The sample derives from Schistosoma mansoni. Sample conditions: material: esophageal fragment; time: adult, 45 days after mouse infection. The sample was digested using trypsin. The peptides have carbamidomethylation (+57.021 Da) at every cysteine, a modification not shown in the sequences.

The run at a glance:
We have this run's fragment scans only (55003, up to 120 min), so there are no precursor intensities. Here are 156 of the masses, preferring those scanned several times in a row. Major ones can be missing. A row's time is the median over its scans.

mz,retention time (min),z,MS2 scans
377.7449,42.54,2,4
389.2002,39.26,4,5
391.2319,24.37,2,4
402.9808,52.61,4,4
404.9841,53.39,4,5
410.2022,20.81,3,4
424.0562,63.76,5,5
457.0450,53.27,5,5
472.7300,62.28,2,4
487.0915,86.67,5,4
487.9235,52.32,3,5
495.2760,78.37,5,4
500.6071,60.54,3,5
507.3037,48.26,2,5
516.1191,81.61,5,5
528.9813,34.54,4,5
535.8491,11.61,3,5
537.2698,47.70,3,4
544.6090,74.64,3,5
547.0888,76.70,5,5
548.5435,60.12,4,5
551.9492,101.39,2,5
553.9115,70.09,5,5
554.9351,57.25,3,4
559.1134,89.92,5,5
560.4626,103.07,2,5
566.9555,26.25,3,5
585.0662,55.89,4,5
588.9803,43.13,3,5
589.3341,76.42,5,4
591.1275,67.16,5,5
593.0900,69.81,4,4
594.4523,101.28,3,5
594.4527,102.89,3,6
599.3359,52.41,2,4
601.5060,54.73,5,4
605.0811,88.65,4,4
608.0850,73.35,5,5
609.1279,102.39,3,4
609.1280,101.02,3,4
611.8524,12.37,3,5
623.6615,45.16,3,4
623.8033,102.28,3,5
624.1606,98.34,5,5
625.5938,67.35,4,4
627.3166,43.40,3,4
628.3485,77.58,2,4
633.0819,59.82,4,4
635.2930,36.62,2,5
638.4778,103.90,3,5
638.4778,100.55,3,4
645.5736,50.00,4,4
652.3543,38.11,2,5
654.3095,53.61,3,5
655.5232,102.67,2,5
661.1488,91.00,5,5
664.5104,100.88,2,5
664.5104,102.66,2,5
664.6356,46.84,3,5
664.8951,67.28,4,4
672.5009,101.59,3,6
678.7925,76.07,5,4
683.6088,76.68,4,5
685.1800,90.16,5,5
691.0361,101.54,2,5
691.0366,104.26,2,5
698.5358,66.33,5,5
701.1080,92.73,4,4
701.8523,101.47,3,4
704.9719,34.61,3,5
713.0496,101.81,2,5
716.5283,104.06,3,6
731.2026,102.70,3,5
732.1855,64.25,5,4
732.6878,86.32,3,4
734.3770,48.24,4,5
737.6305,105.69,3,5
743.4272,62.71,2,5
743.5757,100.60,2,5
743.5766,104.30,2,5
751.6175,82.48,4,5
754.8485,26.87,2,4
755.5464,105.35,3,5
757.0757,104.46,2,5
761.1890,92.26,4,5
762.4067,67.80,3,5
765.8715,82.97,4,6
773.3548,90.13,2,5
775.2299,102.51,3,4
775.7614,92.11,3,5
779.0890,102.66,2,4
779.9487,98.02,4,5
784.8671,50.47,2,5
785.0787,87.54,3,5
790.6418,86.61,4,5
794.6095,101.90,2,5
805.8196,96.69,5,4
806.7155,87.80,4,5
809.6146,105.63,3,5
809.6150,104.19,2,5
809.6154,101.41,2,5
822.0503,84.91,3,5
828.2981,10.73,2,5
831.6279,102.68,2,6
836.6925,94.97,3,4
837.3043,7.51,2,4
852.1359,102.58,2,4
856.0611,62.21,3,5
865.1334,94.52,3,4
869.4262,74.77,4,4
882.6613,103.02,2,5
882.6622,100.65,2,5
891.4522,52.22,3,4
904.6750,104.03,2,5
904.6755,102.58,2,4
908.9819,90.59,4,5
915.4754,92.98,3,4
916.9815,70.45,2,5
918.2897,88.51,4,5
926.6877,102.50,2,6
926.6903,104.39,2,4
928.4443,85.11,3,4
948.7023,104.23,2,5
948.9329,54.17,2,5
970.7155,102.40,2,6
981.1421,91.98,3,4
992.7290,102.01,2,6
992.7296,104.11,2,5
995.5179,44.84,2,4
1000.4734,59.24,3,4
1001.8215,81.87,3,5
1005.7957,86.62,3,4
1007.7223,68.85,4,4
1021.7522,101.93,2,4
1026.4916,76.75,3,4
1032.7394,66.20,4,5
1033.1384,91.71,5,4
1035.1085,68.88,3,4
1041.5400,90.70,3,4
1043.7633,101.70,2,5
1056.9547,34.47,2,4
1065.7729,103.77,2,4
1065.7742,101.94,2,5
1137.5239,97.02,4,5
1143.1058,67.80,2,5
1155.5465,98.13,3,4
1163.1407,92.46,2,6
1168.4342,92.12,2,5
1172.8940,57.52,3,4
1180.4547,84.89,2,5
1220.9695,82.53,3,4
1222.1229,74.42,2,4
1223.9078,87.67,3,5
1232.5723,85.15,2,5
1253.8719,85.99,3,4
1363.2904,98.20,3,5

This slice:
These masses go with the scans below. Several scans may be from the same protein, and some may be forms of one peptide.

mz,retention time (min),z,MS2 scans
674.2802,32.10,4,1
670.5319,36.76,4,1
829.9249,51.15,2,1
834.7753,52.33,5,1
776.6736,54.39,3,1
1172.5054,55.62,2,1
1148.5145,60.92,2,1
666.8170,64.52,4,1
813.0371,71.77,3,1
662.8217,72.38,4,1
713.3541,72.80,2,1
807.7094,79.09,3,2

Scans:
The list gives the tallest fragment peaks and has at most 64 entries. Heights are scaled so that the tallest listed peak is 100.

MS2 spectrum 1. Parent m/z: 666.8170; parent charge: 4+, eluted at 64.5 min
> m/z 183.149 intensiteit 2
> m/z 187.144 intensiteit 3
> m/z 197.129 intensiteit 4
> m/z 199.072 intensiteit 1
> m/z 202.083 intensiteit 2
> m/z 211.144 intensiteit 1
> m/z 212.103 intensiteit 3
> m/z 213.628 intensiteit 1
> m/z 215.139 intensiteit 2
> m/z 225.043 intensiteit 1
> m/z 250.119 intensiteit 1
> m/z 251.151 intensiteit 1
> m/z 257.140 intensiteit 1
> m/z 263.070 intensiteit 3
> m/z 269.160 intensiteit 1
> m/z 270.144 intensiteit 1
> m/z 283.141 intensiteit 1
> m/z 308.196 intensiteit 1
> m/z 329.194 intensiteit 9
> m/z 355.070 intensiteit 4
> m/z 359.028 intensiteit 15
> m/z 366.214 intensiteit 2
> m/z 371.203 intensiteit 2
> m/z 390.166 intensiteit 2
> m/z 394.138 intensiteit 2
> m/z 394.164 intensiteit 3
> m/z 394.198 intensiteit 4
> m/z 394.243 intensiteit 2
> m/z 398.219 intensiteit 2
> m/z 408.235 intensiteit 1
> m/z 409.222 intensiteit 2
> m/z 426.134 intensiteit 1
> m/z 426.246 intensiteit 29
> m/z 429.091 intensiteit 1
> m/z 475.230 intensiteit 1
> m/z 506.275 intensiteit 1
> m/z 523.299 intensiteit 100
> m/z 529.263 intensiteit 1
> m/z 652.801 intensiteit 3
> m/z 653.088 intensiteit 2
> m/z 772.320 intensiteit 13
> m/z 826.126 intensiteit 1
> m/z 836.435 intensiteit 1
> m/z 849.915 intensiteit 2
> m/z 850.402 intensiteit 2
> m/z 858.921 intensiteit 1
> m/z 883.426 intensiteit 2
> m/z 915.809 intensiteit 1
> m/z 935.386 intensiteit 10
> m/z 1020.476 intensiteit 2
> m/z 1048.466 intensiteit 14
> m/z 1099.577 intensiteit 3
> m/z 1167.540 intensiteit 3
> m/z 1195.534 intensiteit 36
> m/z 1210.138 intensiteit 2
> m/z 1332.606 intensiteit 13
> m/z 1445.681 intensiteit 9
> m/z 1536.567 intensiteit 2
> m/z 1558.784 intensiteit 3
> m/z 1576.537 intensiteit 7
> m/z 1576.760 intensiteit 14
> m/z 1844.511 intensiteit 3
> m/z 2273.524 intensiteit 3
Peak identities:
int(LT-CO) 187.144
int(LT-H2O) 197.129
y4++ 213.628
int(LT) 215.139
int(HL) 251.151
int(M[+15.9949]D) 263.070
y3+ 329.194
int(IFH) 398.219
y4-H2O+ 408.235
y4-NH3+ 409.222
int(YM[+15.9949]D) 426.134
y4+ 426.246
y5-NH3+ 506.275
y5+ 523.299
b7+ 772.320
b15-H2O++ 849.915
b15-NH3++ 850.402
b15++ 858.921
b8+ 935.386
a9+ 1020.476
b9+ 1048.466
a10+ 1167.540
b10+ 1195.534
b11+ 1332.606
b12+ 1445.681
b13+ 1558.784
Proposed sequence: AREGNEDYIFHLLTGYM[+15.9949]DPPPGR, 0.99

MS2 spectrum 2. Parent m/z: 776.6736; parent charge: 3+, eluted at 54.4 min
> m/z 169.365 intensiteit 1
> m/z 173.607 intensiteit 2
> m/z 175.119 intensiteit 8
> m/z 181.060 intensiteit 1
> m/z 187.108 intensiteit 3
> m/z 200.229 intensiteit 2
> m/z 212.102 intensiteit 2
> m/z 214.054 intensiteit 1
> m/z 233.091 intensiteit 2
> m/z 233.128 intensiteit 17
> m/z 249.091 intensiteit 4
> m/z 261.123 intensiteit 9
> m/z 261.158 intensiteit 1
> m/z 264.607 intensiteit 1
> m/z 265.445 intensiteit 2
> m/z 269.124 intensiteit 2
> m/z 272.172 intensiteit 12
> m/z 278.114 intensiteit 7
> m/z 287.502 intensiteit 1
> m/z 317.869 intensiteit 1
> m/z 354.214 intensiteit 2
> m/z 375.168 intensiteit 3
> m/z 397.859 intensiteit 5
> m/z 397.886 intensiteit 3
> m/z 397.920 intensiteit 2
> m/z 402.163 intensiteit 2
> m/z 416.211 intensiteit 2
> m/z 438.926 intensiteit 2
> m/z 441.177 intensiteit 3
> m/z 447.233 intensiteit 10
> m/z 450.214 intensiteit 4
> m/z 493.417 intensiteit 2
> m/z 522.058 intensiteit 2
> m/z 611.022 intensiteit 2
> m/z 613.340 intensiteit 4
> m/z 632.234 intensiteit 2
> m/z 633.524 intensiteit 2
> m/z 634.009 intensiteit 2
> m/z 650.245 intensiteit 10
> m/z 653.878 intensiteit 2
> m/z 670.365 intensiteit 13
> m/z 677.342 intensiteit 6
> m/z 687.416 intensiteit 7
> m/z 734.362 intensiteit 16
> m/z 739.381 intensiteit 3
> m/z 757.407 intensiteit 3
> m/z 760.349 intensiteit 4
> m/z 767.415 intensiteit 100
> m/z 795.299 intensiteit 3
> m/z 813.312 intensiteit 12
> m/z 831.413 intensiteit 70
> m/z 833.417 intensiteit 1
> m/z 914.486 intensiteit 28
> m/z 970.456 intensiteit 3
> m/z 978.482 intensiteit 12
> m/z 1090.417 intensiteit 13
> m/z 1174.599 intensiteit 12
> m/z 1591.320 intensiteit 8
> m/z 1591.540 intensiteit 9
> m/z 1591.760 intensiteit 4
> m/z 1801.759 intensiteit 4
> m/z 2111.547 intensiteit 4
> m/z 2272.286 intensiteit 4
Peak identities:
y1+ 175.119
int(PGG) 212.102
b2+ 249.091
int(PGGG) 269.124
int(YNP) 375.168
int(SEGQ) 402.163
y9++ 416.211
int(YYN) 441.177
y4+ 450.214
y7-CH4SO+ 613.340
b6-H2O+ 632.234
b6+ 650.245
y8-CH4SO+ 670.365
y7+ 677.342
y8+ 734.362
y9-CH4SO+ 767.415
b7-H2O+ 795.299
b7+ 813.312
y9+ 831.413
y10-CH4SO+ 914.486
y10+ 978.482
b9+ 1090.417
y12-CH4SO+ 1174.599
Proposed sequence: TM[+15.9949]SEGQYYNPYFPGGGIGM[+15.9949]AR, 0.99

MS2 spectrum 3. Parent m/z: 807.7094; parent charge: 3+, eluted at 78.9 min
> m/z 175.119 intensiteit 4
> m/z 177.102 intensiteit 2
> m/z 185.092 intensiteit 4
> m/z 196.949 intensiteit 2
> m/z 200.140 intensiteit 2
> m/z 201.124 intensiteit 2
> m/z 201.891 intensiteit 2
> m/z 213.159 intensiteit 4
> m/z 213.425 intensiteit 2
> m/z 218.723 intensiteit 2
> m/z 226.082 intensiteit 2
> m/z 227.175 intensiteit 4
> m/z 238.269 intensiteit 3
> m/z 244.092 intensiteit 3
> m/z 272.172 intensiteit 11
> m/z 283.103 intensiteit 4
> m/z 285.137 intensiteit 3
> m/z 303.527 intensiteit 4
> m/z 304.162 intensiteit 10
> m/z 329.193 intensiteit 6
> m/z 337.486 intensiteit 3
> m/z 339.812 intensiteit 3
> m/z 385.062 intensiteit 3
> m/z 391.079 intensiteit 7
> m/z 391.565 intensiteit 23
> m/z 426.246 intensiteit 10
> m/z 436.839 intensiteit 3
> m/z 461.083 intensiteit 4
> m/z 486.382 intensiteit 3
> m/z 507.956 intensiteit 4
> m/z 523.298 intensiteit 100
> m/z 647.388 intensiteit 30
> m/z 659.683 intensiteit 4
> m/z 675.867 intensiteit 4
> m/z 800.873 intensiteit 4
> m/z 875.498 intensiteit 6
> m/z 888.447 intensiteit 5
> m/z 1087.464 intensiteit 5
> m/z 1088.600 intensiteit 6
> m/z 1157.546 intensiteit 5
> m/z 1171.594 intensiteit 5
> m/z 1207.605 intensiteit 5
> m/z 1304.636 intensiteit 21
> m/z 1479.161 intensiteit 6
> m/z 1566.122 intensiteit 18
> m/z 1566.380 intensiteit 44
Against scan 1, the neutral mass is about 243.13 Da lighter. The peaks in common include that scan's y3+, y4+ and y5+.
Peak identities:
y1+ 175.119
b3-H2O+ 283.103
y3+ 329.193
y4+ 426.246
y5+ 523.298
b9-H2O+ 1087.464
Proposed sequence: EGNEDYIFHLLTGYMDPPPGR, 0.60

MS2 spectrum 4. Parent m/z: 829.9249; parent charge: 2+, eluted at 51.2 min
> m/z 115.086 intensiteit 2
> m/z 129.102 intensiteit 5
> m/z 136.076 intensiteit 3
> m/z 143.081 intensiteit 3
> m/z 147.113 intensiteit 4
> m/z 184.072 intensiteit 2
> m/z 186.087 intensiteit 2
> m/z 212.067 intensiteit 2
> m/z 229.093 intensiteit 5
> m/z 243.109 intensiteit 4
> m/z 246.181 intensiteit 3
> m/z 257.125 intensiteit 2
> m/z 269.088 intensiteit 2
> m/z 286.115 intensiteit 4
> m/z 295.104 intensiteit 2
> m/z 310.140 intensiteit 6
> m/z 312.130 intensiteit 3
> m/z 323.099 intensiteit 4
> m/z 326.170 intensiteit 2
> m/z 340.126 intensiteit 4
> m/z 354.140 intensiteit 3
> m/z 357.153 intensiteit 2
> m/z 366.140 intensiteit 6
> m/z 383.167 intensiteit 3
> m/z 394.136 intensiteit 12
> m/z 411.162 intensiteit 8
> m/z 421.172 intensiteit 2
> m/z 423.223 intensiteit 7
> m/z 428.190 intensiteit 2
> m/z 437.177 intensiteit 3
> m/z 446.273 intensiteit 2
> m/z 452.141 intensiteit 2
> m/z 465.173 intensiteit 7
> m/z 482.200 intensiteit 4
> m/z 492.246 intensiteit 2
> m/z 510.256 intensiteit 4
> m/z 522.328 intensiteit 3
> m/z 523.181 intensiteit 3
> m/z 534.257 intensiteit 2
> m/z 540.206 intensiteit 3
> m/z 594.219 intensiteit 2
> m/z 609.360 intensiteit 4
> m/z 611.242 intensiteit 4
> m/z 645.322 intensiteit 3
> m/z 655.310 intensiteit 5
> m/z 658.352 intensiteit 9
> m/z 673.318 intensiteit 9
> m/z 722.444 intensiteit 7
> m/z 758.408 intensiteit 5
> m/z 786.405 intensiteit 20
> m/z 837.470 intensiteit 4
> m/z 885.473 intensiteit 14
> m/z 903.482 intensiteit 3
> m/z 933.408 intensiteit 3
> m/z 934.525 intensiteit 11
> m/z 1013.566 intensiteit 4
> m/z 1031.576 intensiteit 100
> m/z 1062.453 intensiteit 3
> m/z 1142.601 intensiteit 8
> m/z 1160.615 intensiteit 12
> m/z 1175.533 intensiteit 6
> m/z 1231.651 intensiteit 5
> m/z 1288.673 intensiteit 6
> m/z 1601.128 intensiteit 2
Peak identities:
a2+ 115.086
y1-H2O+ 129.102
Y immonium 136.076
b2+ 143.081
y1+ 147.113
int(AN) 186.087
int(NN) 229.093
int(NGA) 243.109
y2+ 246.181
b3+ 257.125
int(NNG) 286.115
int(PPD) 310.140
int(PDL) 326.170
b4-NH3+ 354.140
int(ANNG) 357.153
b5-NH3+ 411.162
int(PPDL) 423.223
b5+ 428.190
b6-NH3+ 482.200
int(PPDLS) 510.256
y4+ 522.328
y5+ 609.360
b7-NH3+ 611.242
int(PPDLSY) 673.318
y6+ 722.444
y7+ 837.470
y8+ 934.525
y9-H2O+ 1013.566
y9+ 1031.576
y10-H2O+ 1142.601
y10+ 1160.615
y11+ 1231.651
y12+ 1288.673
Proposed sequence: AANNGAEPPDLSYIVK, 0.99

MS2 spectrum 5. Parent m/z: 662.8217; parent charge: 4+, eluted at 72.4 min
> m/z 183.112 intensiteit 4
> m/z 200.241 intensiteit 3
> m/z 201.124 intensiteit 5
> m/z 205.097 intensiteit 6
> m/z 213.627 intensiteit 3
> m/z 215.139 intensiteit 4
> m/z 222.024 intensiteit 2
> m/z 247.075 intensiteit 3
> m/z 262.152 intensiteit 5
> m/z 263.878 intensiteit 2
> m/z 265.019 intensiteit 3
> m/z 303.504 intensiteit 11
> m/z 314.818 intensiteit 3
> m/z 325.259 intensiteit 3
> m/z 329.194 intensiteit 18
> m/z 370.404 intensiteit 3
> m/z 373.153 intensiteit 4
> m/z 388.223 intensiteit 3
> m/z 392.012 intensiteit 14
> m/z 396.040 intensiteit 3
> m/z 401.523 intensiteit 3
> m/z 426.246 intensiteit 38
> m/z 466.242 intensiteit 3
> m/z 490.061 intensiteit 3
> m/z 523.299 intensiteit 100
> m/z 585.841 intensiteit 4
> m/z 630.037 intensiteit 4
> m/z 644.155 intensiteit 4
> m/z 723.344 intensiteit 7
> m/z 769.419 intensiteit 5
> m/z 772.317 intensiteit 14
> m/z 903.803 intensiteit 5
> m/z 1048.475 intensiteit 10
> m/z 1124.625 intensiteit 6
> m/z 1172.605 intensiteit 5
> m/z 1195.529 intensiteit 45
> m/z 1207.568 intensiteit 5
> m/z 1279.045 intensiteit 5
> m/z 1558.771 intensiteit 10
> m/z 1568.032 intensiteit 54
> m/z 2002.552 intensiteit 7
Relative to scan 1, the neutral mass is about 15.98 Da lighter. Recurring here: that scan's b7+, b9+, b10+, b13+, y3+, y4+, y4++ and y5+.
Peak identities:
y4++ 213.627
int(LT) 215.139
int(MD) 247.075
y5++ 262.152
y3+ 329.194
y4+ 426.246
y5+ 523.299
b12++ 723.344
b7+ 772.317
b9+ 1048.475
b10+ 1195.529
b13+ 1558.771
Proposed sequence: AREGNEDYIFHLLTGYMDPPPGR, 0.90

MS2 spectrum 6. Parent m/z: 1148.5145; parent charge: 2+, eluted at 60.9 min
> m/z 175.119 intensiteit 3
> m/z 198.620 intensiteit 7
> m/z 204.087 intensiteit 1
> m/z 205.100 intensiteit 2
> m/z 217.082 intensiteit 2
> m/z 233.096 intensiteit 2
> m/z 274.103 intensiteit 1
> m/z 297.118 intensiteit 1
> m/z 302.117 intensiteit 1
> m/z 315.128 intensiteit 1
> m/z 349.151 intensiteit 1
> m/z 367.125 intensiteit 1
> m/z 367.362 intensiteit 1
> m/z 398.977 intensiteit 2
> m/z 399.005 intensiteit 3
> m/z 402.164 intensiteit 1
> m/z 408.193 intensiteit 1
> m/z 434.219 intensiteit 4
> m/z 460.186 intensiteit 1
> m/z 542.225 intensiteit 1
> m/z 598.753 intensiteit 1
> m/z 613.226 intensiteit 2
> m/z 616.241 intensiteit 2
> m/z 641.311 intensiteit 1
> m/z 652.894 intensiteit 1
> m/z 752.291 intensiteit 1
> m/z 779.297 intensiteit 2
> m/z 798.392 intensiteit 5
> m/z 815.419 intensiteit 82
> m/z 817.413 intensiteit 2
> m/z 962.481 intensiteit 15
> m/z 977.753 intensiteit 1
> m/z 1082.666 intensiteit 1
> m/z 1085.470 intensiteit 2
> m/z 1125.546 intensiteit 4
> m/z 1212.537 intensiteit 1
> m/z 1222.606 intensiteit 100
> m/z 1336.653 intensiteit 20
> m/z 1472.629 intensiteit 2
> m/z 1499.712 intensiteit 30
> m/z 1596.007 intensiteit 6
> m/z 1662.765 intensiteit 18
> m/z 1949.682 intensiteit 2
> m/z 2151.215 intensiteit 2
Peak identities:
y1+ 175.119
a2+ 205.100
int(SE) 217.082
b2+ 233.096
int(SEG) 274.103
int(EGQ-H2O) 297.118
b3-H2O+ 302.117
int(EGQ) 315.128
int(GQY) 349.151
int(SEGQ) 402.164
int(PYF) 408.193
y4+ 434.219
b6-H2O+ 616.241
b7-H2O+ 779.297
y9-NH3+ 798.392
y9+ 815.419
y10+ 962.481
y11+ 1125.546
y12+ 1222.606
y13+ 1336.653
y14+ 1499.712
y15+ 1662.765
Proposed sequence: TMSEGQYYNPYFPGGGIGMAR, 0.99

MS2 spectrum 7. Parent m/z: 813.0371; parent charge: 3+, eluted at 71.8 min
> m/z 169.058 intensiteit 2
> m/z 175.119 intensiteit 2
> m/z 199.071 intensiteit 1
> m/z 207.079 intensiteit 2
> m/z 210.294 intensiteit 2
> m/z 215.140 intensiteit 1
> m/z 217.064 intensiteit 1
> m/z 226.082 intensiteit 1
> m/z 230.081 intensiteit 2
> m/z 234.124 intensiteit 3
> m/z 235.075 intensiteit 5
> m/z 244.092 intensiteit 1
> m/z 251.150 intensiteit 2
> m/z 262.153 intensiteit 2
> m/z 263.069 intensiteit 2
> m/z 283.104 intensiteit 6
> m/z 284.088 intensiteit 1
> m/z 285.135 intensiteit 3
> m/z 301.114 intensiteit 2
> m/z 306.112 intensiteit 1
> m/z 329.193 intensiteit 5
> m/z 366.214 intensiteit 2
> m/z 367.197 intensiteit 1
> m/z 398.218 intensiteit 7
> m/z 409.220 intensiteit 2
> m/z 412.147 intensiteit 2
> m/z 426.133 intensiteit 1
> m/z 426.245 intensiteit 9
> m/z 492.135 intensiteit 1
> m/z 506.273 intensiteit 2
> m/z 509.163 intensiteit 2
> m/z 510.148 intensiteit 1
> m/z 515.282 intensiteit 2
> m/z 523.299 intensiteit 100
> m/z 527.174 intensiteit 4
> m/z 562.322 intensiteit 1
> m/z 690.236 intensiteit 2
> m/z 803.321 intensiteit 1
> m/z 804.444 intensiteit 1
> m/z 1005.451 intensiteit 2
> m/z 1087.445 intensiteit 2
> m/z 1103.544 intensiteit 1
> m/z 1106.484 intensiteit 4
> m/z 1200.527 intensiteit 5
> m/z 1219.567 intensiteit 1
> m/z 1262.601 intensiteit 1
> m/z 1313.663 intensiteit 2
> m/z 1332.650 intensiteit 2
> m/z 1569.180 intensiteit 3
Compared with scan 1, this peptide measures about 227.15 Da lighter. Recurring here: scan 1's y3+, y4+ and y5+.
Peak identities:
b2-H2O+ 169.058
y1+ 175.119
int(LT) 215.140
int(NE-H2O) 226.082
int(M[+15.9949]D-CO) 235.075
int(NE) 244.092
int(HL) 251.150
y5++ 262.153
int(M[+15.9949]D) 263.069
b3-H2O+ 283.104
b3-NH3+ 284.088
int(FH) 285.135
b3+ 301.114
y3+ 329.193
int(IFH) 398.218
y4-NH3+ 409.220
b4-H2O+ 412.147
int(YM[+15.9949]D) 426.133
y4+ 426.245
y5-NH3+ 506.273
y5+ 523.299
b5-H2O+ 527.174
b6-H2O+ 690.236
b7-H2O+ 803.321
y9+ 1005.451
b9-H2O+ 1087.445
y10+ 1106.484
b10-H2O+ 1200.527
y11+ 1219.567
y12+ 1332.650
Proposed sequence: EGNEDYIFHLLTGYM[+15.9949]DPPPGR, 0.90

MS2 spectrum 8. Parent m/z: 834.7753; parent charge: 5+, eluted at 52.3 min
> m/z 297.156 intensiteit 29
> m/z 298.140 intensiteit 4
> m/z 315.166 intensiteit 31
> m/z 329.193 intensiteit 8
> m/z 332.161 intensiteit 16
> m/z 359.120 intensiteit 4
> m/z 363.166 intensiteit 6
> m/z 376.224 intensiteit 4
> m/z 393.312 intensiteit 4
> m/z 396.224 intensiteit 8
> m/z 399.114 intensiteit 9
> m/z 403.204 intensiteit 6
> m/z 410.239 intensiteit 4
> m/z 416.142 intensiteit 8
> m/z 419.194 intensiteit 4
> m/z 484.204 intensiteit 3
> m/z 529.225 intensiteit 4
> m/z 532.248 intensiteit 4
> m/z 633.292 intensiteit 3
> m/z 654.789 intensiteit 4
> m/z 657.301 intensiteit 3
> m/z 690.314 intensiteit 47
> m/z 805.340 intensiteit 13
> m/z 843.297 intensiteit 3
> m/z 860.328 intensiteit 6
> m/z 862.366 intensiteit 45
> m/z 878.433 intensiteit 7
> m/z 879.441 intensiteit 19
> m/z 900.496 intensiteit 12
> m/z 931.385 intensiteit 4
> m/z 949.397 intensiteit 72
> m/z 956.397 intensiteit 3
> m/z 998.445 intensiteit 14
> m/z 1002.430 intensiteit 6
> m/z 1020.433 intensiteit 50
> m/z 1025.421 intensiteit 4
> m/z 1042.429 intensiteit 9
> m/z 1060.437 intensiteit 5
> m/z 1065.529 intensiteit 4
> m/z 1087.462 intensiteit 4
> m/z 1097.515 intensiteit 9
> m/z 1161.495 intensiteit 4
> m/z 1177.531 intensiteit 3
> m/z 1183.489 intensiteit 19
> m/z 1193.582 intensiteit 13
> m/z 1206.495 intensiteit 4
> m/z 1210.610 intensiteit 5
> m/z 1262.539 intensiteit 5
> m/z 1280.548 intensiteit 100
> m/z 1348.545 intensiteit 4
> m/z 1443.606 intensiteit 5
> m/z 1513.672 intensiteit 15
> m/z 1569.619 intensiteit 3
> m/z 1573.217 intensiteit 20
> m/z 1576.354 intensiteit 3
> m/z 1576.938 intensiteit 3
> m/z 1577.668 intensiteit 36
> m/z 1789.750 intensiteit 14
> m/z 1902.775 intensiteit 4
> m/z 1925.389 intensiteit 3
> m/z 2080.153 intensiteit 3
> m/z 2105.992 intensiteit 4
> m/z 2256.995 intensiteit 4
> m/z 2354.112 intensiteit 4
Peak identities:
y3+ 329.193
b3+ 376.224
y11++ 654.789
y20++ 1183.489
y14-CH4SO+ 1513.672
y14+ 1577.668
y16+ 1789.750
Proposed sequence: YLVNTVLTEDEAKADAAEHM[+15.9949]YPDGPDDNGNM[+15.9949]FERPGR, 0.60

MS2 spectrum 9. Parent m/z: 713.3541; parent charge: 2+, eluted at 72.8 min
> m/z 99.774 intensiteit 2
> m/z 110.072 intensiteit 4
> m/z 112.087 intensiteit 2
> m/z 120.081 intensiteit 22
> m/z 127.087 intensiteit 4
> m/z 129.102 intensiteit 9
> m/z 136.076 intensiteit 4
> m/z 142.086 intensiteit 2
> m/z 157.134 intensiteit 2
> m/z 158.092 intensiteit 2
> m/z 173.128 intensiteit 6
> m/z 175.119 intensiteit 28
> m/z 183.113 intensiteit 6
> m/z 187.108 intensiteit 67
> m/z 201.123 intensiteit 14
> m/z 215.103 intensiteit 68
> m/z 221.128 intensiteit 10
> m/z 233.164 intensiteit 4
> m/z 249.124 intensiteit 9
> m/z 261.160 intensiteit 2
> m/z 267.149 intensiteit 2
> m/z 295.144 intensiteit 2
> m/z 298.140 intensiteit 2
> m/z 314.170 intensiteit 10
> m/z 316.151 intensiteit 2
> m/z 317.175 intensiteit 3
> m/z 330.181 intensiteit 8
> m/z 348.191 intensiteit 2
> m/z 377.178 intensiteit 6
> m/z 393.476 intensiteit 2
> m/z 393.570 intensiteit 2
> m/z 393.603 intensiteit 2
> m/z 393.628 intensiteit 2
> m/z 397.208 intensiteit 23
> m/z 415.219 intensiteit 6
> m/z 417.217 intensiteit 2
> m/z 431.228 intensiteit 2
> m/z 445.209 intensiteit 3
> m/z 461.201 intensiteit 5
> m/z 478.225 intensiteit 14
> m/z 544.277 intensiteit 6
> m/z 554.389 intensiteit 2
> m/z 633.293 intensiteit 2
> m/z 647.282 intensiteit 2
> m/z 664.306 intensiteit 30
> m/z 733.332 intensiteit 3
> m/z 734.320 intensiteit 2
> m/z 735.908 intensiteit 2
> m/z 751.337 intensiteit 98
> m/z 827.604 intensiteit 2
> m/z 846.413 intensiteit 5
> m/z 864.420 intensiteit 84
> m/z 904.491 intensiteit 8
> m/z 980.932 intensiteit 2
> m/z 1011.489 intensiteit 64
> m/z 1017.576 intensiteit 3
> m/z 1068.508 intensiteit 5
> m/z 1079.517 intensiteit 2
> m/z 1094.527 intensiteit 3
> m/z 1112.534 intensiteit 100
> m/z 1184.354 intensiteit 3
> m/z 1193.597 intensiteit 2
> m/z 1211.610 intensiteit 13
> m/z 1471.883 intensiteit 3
Peak identities:
R-NH3 immonium 112.087
F immonium 120.081
y1-NH3+ 158.092
int(VT-CO) 173.128
y1+ 175.119
int(VT-H2O) 183.113
a2+ 187.108
int(VT) 201.123
b2+ 215.103
int(TF-CO) 221.128
int(FL-CO) 233.164
int(TF) 249.124
int(FL) 261.160
b3+ 314.170
int(VTF-H2O) 330.181
int(VTF) 348.191
y3+ 377.178
b4-H2O+ 397.208
b4+ 415.219
y4-NH3+ 461.201
y4+ 478.225
b5-H2O+ 544.277
y5-NH3+ 647.282
y5+ 664.306
y6-H2O+ 733.332
y6+ 751.337
y7-H2O+ 846.413
y7+ 864.420
y8+ 1011.489
y9-H2O+ 1094.527
y9+ 1112.534
y10-H2O+ 1193.597
y10+ 1211.610
Proposed sequence: DVVTFLSWTSDR, 0.99

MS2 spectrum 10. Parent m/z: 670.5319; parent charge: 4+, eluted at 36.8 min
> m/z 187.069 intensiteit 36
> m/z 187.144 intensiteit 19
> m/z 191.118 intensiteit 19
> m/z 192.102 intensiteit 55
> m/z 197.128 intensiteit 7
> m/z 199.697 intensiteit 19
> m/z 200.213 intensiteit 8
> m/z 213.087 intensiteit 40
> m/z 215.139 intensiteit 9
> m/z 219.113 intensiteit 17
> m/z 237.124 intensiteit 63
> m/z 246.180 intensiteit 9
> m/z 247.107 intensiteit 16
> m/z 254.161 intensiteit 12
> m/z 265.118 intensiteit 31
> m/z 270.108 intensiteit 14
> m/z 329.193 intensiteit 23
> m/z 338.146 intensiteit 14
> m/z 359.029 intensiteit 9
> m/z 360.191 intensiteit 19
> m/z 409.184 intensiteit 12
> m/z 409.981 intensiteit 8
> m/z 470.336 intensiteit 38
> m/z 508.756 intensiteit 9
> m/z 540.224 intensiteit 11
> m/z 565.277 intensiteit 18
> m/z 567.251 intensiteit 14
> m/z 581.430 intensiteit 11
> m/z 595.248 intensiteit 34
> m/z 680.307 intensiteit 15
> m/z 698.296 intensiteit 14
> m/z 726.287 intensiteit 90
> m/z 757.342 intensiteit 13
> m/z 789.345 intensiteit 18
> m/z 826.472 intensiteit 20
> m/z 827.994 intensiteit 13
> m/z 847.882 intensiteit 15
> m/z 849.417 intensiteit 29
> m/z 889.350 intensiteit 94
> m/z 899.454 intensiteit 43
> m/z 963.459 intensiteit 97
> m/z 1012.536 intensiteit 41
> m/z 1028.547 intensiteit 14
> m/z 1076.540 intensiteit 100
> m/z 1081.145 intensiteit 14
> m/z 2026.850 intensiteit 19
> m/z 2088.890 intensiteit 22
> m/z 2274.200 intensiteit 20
Peak identities:
b2+ 187.069
int(PDG) 270.108
y3+ 329.193
int(AEH) 338.146
int(AAEH) 409.184
a6+ 567.251
b6+ 595.248
a7+ 698.296
b7+ 726.287
y14-CH4SO++ 757.342
y14++ 789.345
b8+ 889.350
Proposed sequence: ADAAEHMYPDGPDDNGNM[+15.9949]FERPGR at M+1, 0.55; or ADAAEHMYPDGP[+15.9949]DDNGNMFERPGR at M+1, 0.20; or ADAAEHMYPDGPDDNGNMFERP[+15.9949]GR at M+1, 0.10
The site of the modification is ambiguous.

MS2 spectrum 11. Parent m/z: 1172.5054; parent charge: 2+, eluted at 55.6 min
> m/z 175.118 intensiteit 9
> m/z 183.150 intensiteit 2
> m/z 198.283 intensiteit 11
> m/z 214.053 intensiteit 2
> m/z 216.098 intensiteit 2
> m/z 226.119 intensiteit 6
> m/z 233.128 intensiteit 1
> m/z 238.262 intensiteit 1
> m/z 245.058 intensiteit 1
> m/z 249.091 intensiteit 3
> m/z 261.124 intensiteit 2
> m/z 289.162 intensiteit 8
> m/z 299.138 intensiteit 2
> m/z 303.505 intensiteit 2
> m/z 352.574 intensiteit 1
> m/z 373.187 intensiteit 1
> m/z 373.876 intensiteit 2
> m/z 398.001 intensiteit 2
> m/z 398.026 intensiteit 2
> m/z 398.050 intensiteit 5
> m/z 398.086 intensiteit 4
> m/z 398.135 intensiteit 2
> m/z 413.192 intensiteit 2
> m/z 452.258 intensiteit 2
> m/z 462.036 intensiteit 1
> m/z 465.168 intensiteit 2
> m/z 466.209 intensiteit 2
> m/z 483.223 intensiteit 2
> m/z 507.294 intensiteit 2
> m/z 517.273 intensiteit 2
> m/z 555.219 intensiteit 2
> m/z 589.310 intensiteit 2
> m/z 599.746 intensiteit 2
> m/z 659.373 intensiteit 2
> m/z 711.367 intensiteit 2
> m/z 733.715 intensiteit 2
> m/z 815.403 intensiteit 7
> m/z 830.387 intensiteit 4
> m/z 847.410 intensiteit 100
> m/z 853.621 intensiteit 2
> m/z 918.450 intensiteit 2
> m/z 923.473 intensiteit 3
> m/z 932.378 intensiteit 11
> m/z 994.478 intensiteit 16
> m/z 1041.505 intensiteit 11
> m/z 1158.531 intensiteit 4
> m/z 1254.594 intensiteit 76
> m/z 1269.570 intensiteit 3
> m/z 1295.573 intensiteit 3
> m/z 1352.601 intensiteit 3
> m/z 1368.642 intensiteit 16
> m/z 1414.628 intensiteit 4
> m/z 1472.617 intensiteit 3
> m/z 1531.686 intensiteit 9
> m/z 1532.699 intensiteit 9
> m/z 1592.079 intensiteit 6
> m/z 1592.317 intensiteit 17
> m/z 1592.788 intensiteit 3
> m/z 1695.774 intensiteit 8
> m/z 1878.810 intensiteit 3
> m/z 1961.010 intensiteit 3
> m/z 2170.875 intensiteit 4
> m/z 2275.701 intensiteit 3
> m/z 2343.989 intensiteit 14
Peak identities:
y1+ 175.118
int(PY-CO) 233.128
b2+ 249.091
int(PY) 261.124
b4+ 465.168
y4+ 466.209
y9-NH3+ 830.387
y9+ 847.410
y10+ 994.478
y12+ 1254.594
y13+ 1368.642
y14+ 1531.686
y14+ M+1 1532.699
b17+ 1878.810
p+ 2343.989
Proposed sequence: TM[+15.9949]SEGQYYNPYFPGGGIGM[+31.9898]AR, 0.40

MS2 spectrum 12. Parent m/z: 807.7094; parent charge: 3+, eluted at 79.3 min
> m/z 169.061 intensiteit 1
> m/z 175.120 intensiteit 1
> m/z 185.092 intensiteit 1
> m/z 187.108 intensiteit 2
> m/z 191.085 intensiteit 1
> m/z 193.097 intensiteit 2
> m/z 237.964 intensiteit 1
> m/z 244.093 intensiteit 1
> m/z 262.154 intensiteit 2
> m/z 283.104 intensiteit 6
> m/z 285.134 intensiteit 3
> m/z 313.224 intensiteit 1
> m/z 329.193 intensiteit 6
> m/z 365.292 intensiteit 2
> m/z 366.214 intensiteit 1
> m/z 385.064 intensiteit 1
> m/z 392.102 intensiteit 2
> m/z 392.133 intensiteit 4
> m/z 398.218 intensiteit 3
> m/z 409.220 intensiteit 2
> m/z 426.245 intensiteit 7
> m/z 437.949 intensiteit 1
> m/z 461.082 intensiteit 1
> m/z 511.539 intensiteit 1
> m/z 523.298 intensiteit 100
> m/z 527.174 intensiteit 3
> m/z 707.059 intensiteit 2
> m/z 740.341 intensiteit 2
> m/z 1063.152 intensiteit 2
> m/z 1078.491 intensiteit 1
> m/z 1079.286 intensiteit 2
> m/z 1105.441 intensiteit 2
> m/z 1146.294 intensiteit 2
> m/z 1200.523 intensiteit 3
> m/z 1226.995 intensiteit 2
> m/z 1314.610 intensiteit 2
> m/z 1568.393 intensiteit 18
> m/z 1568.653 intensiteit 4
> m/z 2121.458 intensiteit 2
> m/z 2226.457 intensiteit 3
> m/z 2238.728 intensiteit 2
Compared with scan 7, this peptide measures about 15.98 Da lighter. Recurring here: scan 7's y1+, y3+, y4+, y5+ and y5++.
Peak identities:
b2-H2O+ 169.061
y1+ 175.120
int(NE) 244.093
y5++ 262.154
b3-H2O+ 283.104
int(FH) 285.134
y3+ 329.193
int(IFH) 398.218
y4-NH3+ 409.220
y4+ 426.245
y5+ 523.298
b5-H2O+ 527.174
b9+ 1105.441
b10-H2O+ 1200.523
b11-NH3+ 1314.610
Proposed sequence: EGNEDYIFHLLTGYMDPPPGR, 0.90

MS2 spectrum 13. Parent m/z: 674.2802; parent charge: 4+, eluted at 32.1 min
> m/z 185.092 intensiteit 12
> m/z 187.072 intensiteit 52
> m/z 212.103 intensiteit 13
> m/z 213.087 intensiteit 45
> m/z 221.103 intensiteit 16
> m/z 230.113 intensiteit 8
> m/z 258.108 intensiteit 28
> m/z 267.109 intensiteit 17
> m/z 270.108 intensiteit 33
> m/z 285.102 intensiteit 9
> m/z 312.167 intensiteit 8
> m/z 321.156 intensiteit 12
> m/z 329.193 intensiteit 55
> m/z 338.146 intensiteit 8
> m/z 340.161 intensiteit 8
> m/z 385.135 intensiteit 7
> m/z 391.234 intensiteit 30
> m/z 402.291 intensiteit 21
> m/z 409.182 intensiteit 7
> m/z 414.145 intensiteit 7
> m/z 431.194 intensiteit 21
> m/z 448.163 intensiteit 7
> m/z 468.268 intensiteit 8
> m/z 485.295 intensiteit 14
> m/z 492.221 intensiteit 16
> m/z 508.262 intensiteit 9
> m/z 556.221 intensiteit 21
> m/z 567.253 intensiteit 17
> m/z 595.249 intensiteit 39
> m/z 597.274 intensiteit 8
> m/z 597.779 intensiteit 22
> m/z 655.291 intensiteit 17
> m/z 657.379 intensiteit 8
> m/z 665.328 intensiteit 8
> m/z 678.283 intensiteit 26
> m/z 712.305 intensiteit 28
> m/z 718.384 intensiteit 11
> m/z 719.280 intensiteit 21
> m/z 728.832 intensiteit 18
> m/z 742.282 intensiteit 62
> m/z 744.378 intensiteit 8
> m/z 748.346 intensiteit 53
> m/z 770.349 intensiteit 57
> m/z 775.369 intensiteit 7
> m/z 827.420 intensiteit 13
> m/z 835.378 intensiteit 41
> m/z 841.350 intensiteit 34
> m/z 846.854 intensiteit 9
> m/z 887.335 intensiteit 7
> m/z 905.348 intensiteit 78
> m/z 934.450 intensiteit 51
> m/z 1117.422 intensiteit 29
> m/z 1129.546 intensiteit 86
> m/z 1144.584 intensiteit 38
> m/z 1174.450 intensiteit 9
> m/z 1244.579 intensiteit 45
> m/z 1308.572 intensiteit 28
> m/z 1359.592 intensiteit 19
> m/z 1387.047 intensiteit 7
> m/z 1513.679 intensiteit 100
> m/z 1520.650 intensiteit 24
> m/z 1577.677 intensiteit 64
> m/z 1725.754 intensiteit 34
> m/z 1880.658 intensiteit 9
Peak identities:
b2+ 187.072
a3+ 230.113
b3+ 258.108
int(PDG) 270.108
y3-NH3+ 312.167
y3+ 329.193
int(AEH) 338.146
int(DGPD) 385.135
int(AAEH) 409.182
int(EHM[+15.9949]) 414.145
int(HM[+15.9949]Y) 448.163
y4-NH3+ 468.268
y4+ 485.295
a6+ 567.253
b6+ 595.249
y10++ 597.274
b7-CH4SO+ 678.283
y12++ 712.305
b7+ 742.282
y6-NH3+ 744.378
b8-CH4SO+ 841.350
y15++ 846.854
b8-H2O+ 887.335
b8+ 905.348
b10+ 1117.422
y10-CH4SO+ 1129.546
b11+ 1174.450
y11-CH4SO+ 1244.579
y11+ 1308.572
y14-CH4SO+ 1513.679
y13+ 1520.650
y14+ 1577.677
y16-CH4SO+ 1725.754
Proposed sequence: ADAAEHM[+15.9949]YPDGPDDNGNM[+15.9949]FERPGR, 0.99

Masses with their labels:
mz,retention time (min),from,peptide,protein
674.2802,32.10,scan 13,ADAAEHM[+15.9949]YPDGPDDNGNM[+15.9949]FERPGR,"Cytochrome C1, putative (G4LZ24)"
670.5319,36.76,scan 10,ADAAEHMYPDGPDDNGNM[+15.9949]FERPGR at M+1 (site uncertain),"Cytochrome C1, putative (G4LZ24)"
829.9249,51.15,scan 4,AANNGAEPPDLSYIVK,"Cytochrome C1, putative (G4LZ24)"
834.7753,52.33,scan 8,YLVNTVLTEDEAKADAAEHM[+15.9949]YPDGPDDNGNM[+15.9949]FERPGR (uncertain),"Cytochrome C1, putative (G4LZ24), if the peptide is right"
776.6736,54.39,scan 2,TM[+15.9949]SEGQYYNPYFPGGGIGM[+15.9949]AR,"Cytochrome C1, putative (G4LZ24)"
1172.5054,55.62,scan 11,TM[+15.9949]SEGQYYNPYFPGGGIGM[+31.9898]AR (only a guess),"Cytochrome C1, putative (G4LZ24), if the peptide is right"
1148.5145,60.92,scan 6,TMSEGQYYNPYFPGGGIGMAR,"Cytochrome C1, putative (G4LZ24)"
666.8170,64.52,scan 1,AREGNEDYIFHLLTGYM[+15.9949]DPPPGR,"Cytochrome C1, putative (G4LZ24)"
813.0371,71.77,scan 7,EGNEDYIFHLLTGYM[+15.9949]DPPPGR,"Cytochrome C1, putative (G4LZ24)"
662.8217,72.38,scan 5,AREGNEDYIFHLLTGYMDPPPGR,"Cytochrome C1, putative (G4LZ24)"
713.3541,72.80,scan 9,DVVTFLSWTSDR,"Cytochrome C1, putative (G4LZ24)"
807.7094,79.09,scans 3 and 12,EGNEDYIFHLLTGYMDPPPGR,"Cytochrome C1, putative (G4LZ24)"

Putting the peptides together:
- Scans 1, 2, 4, 5, 6, 7, 9, 10, 12 and 13: 6 peptides of Cytochrome C1, putative (G4LZ24). These scans cover residues 113-136, 153-212 and 235-246 of its 296 residues. Scans 3, 8 and 11 may belong here too.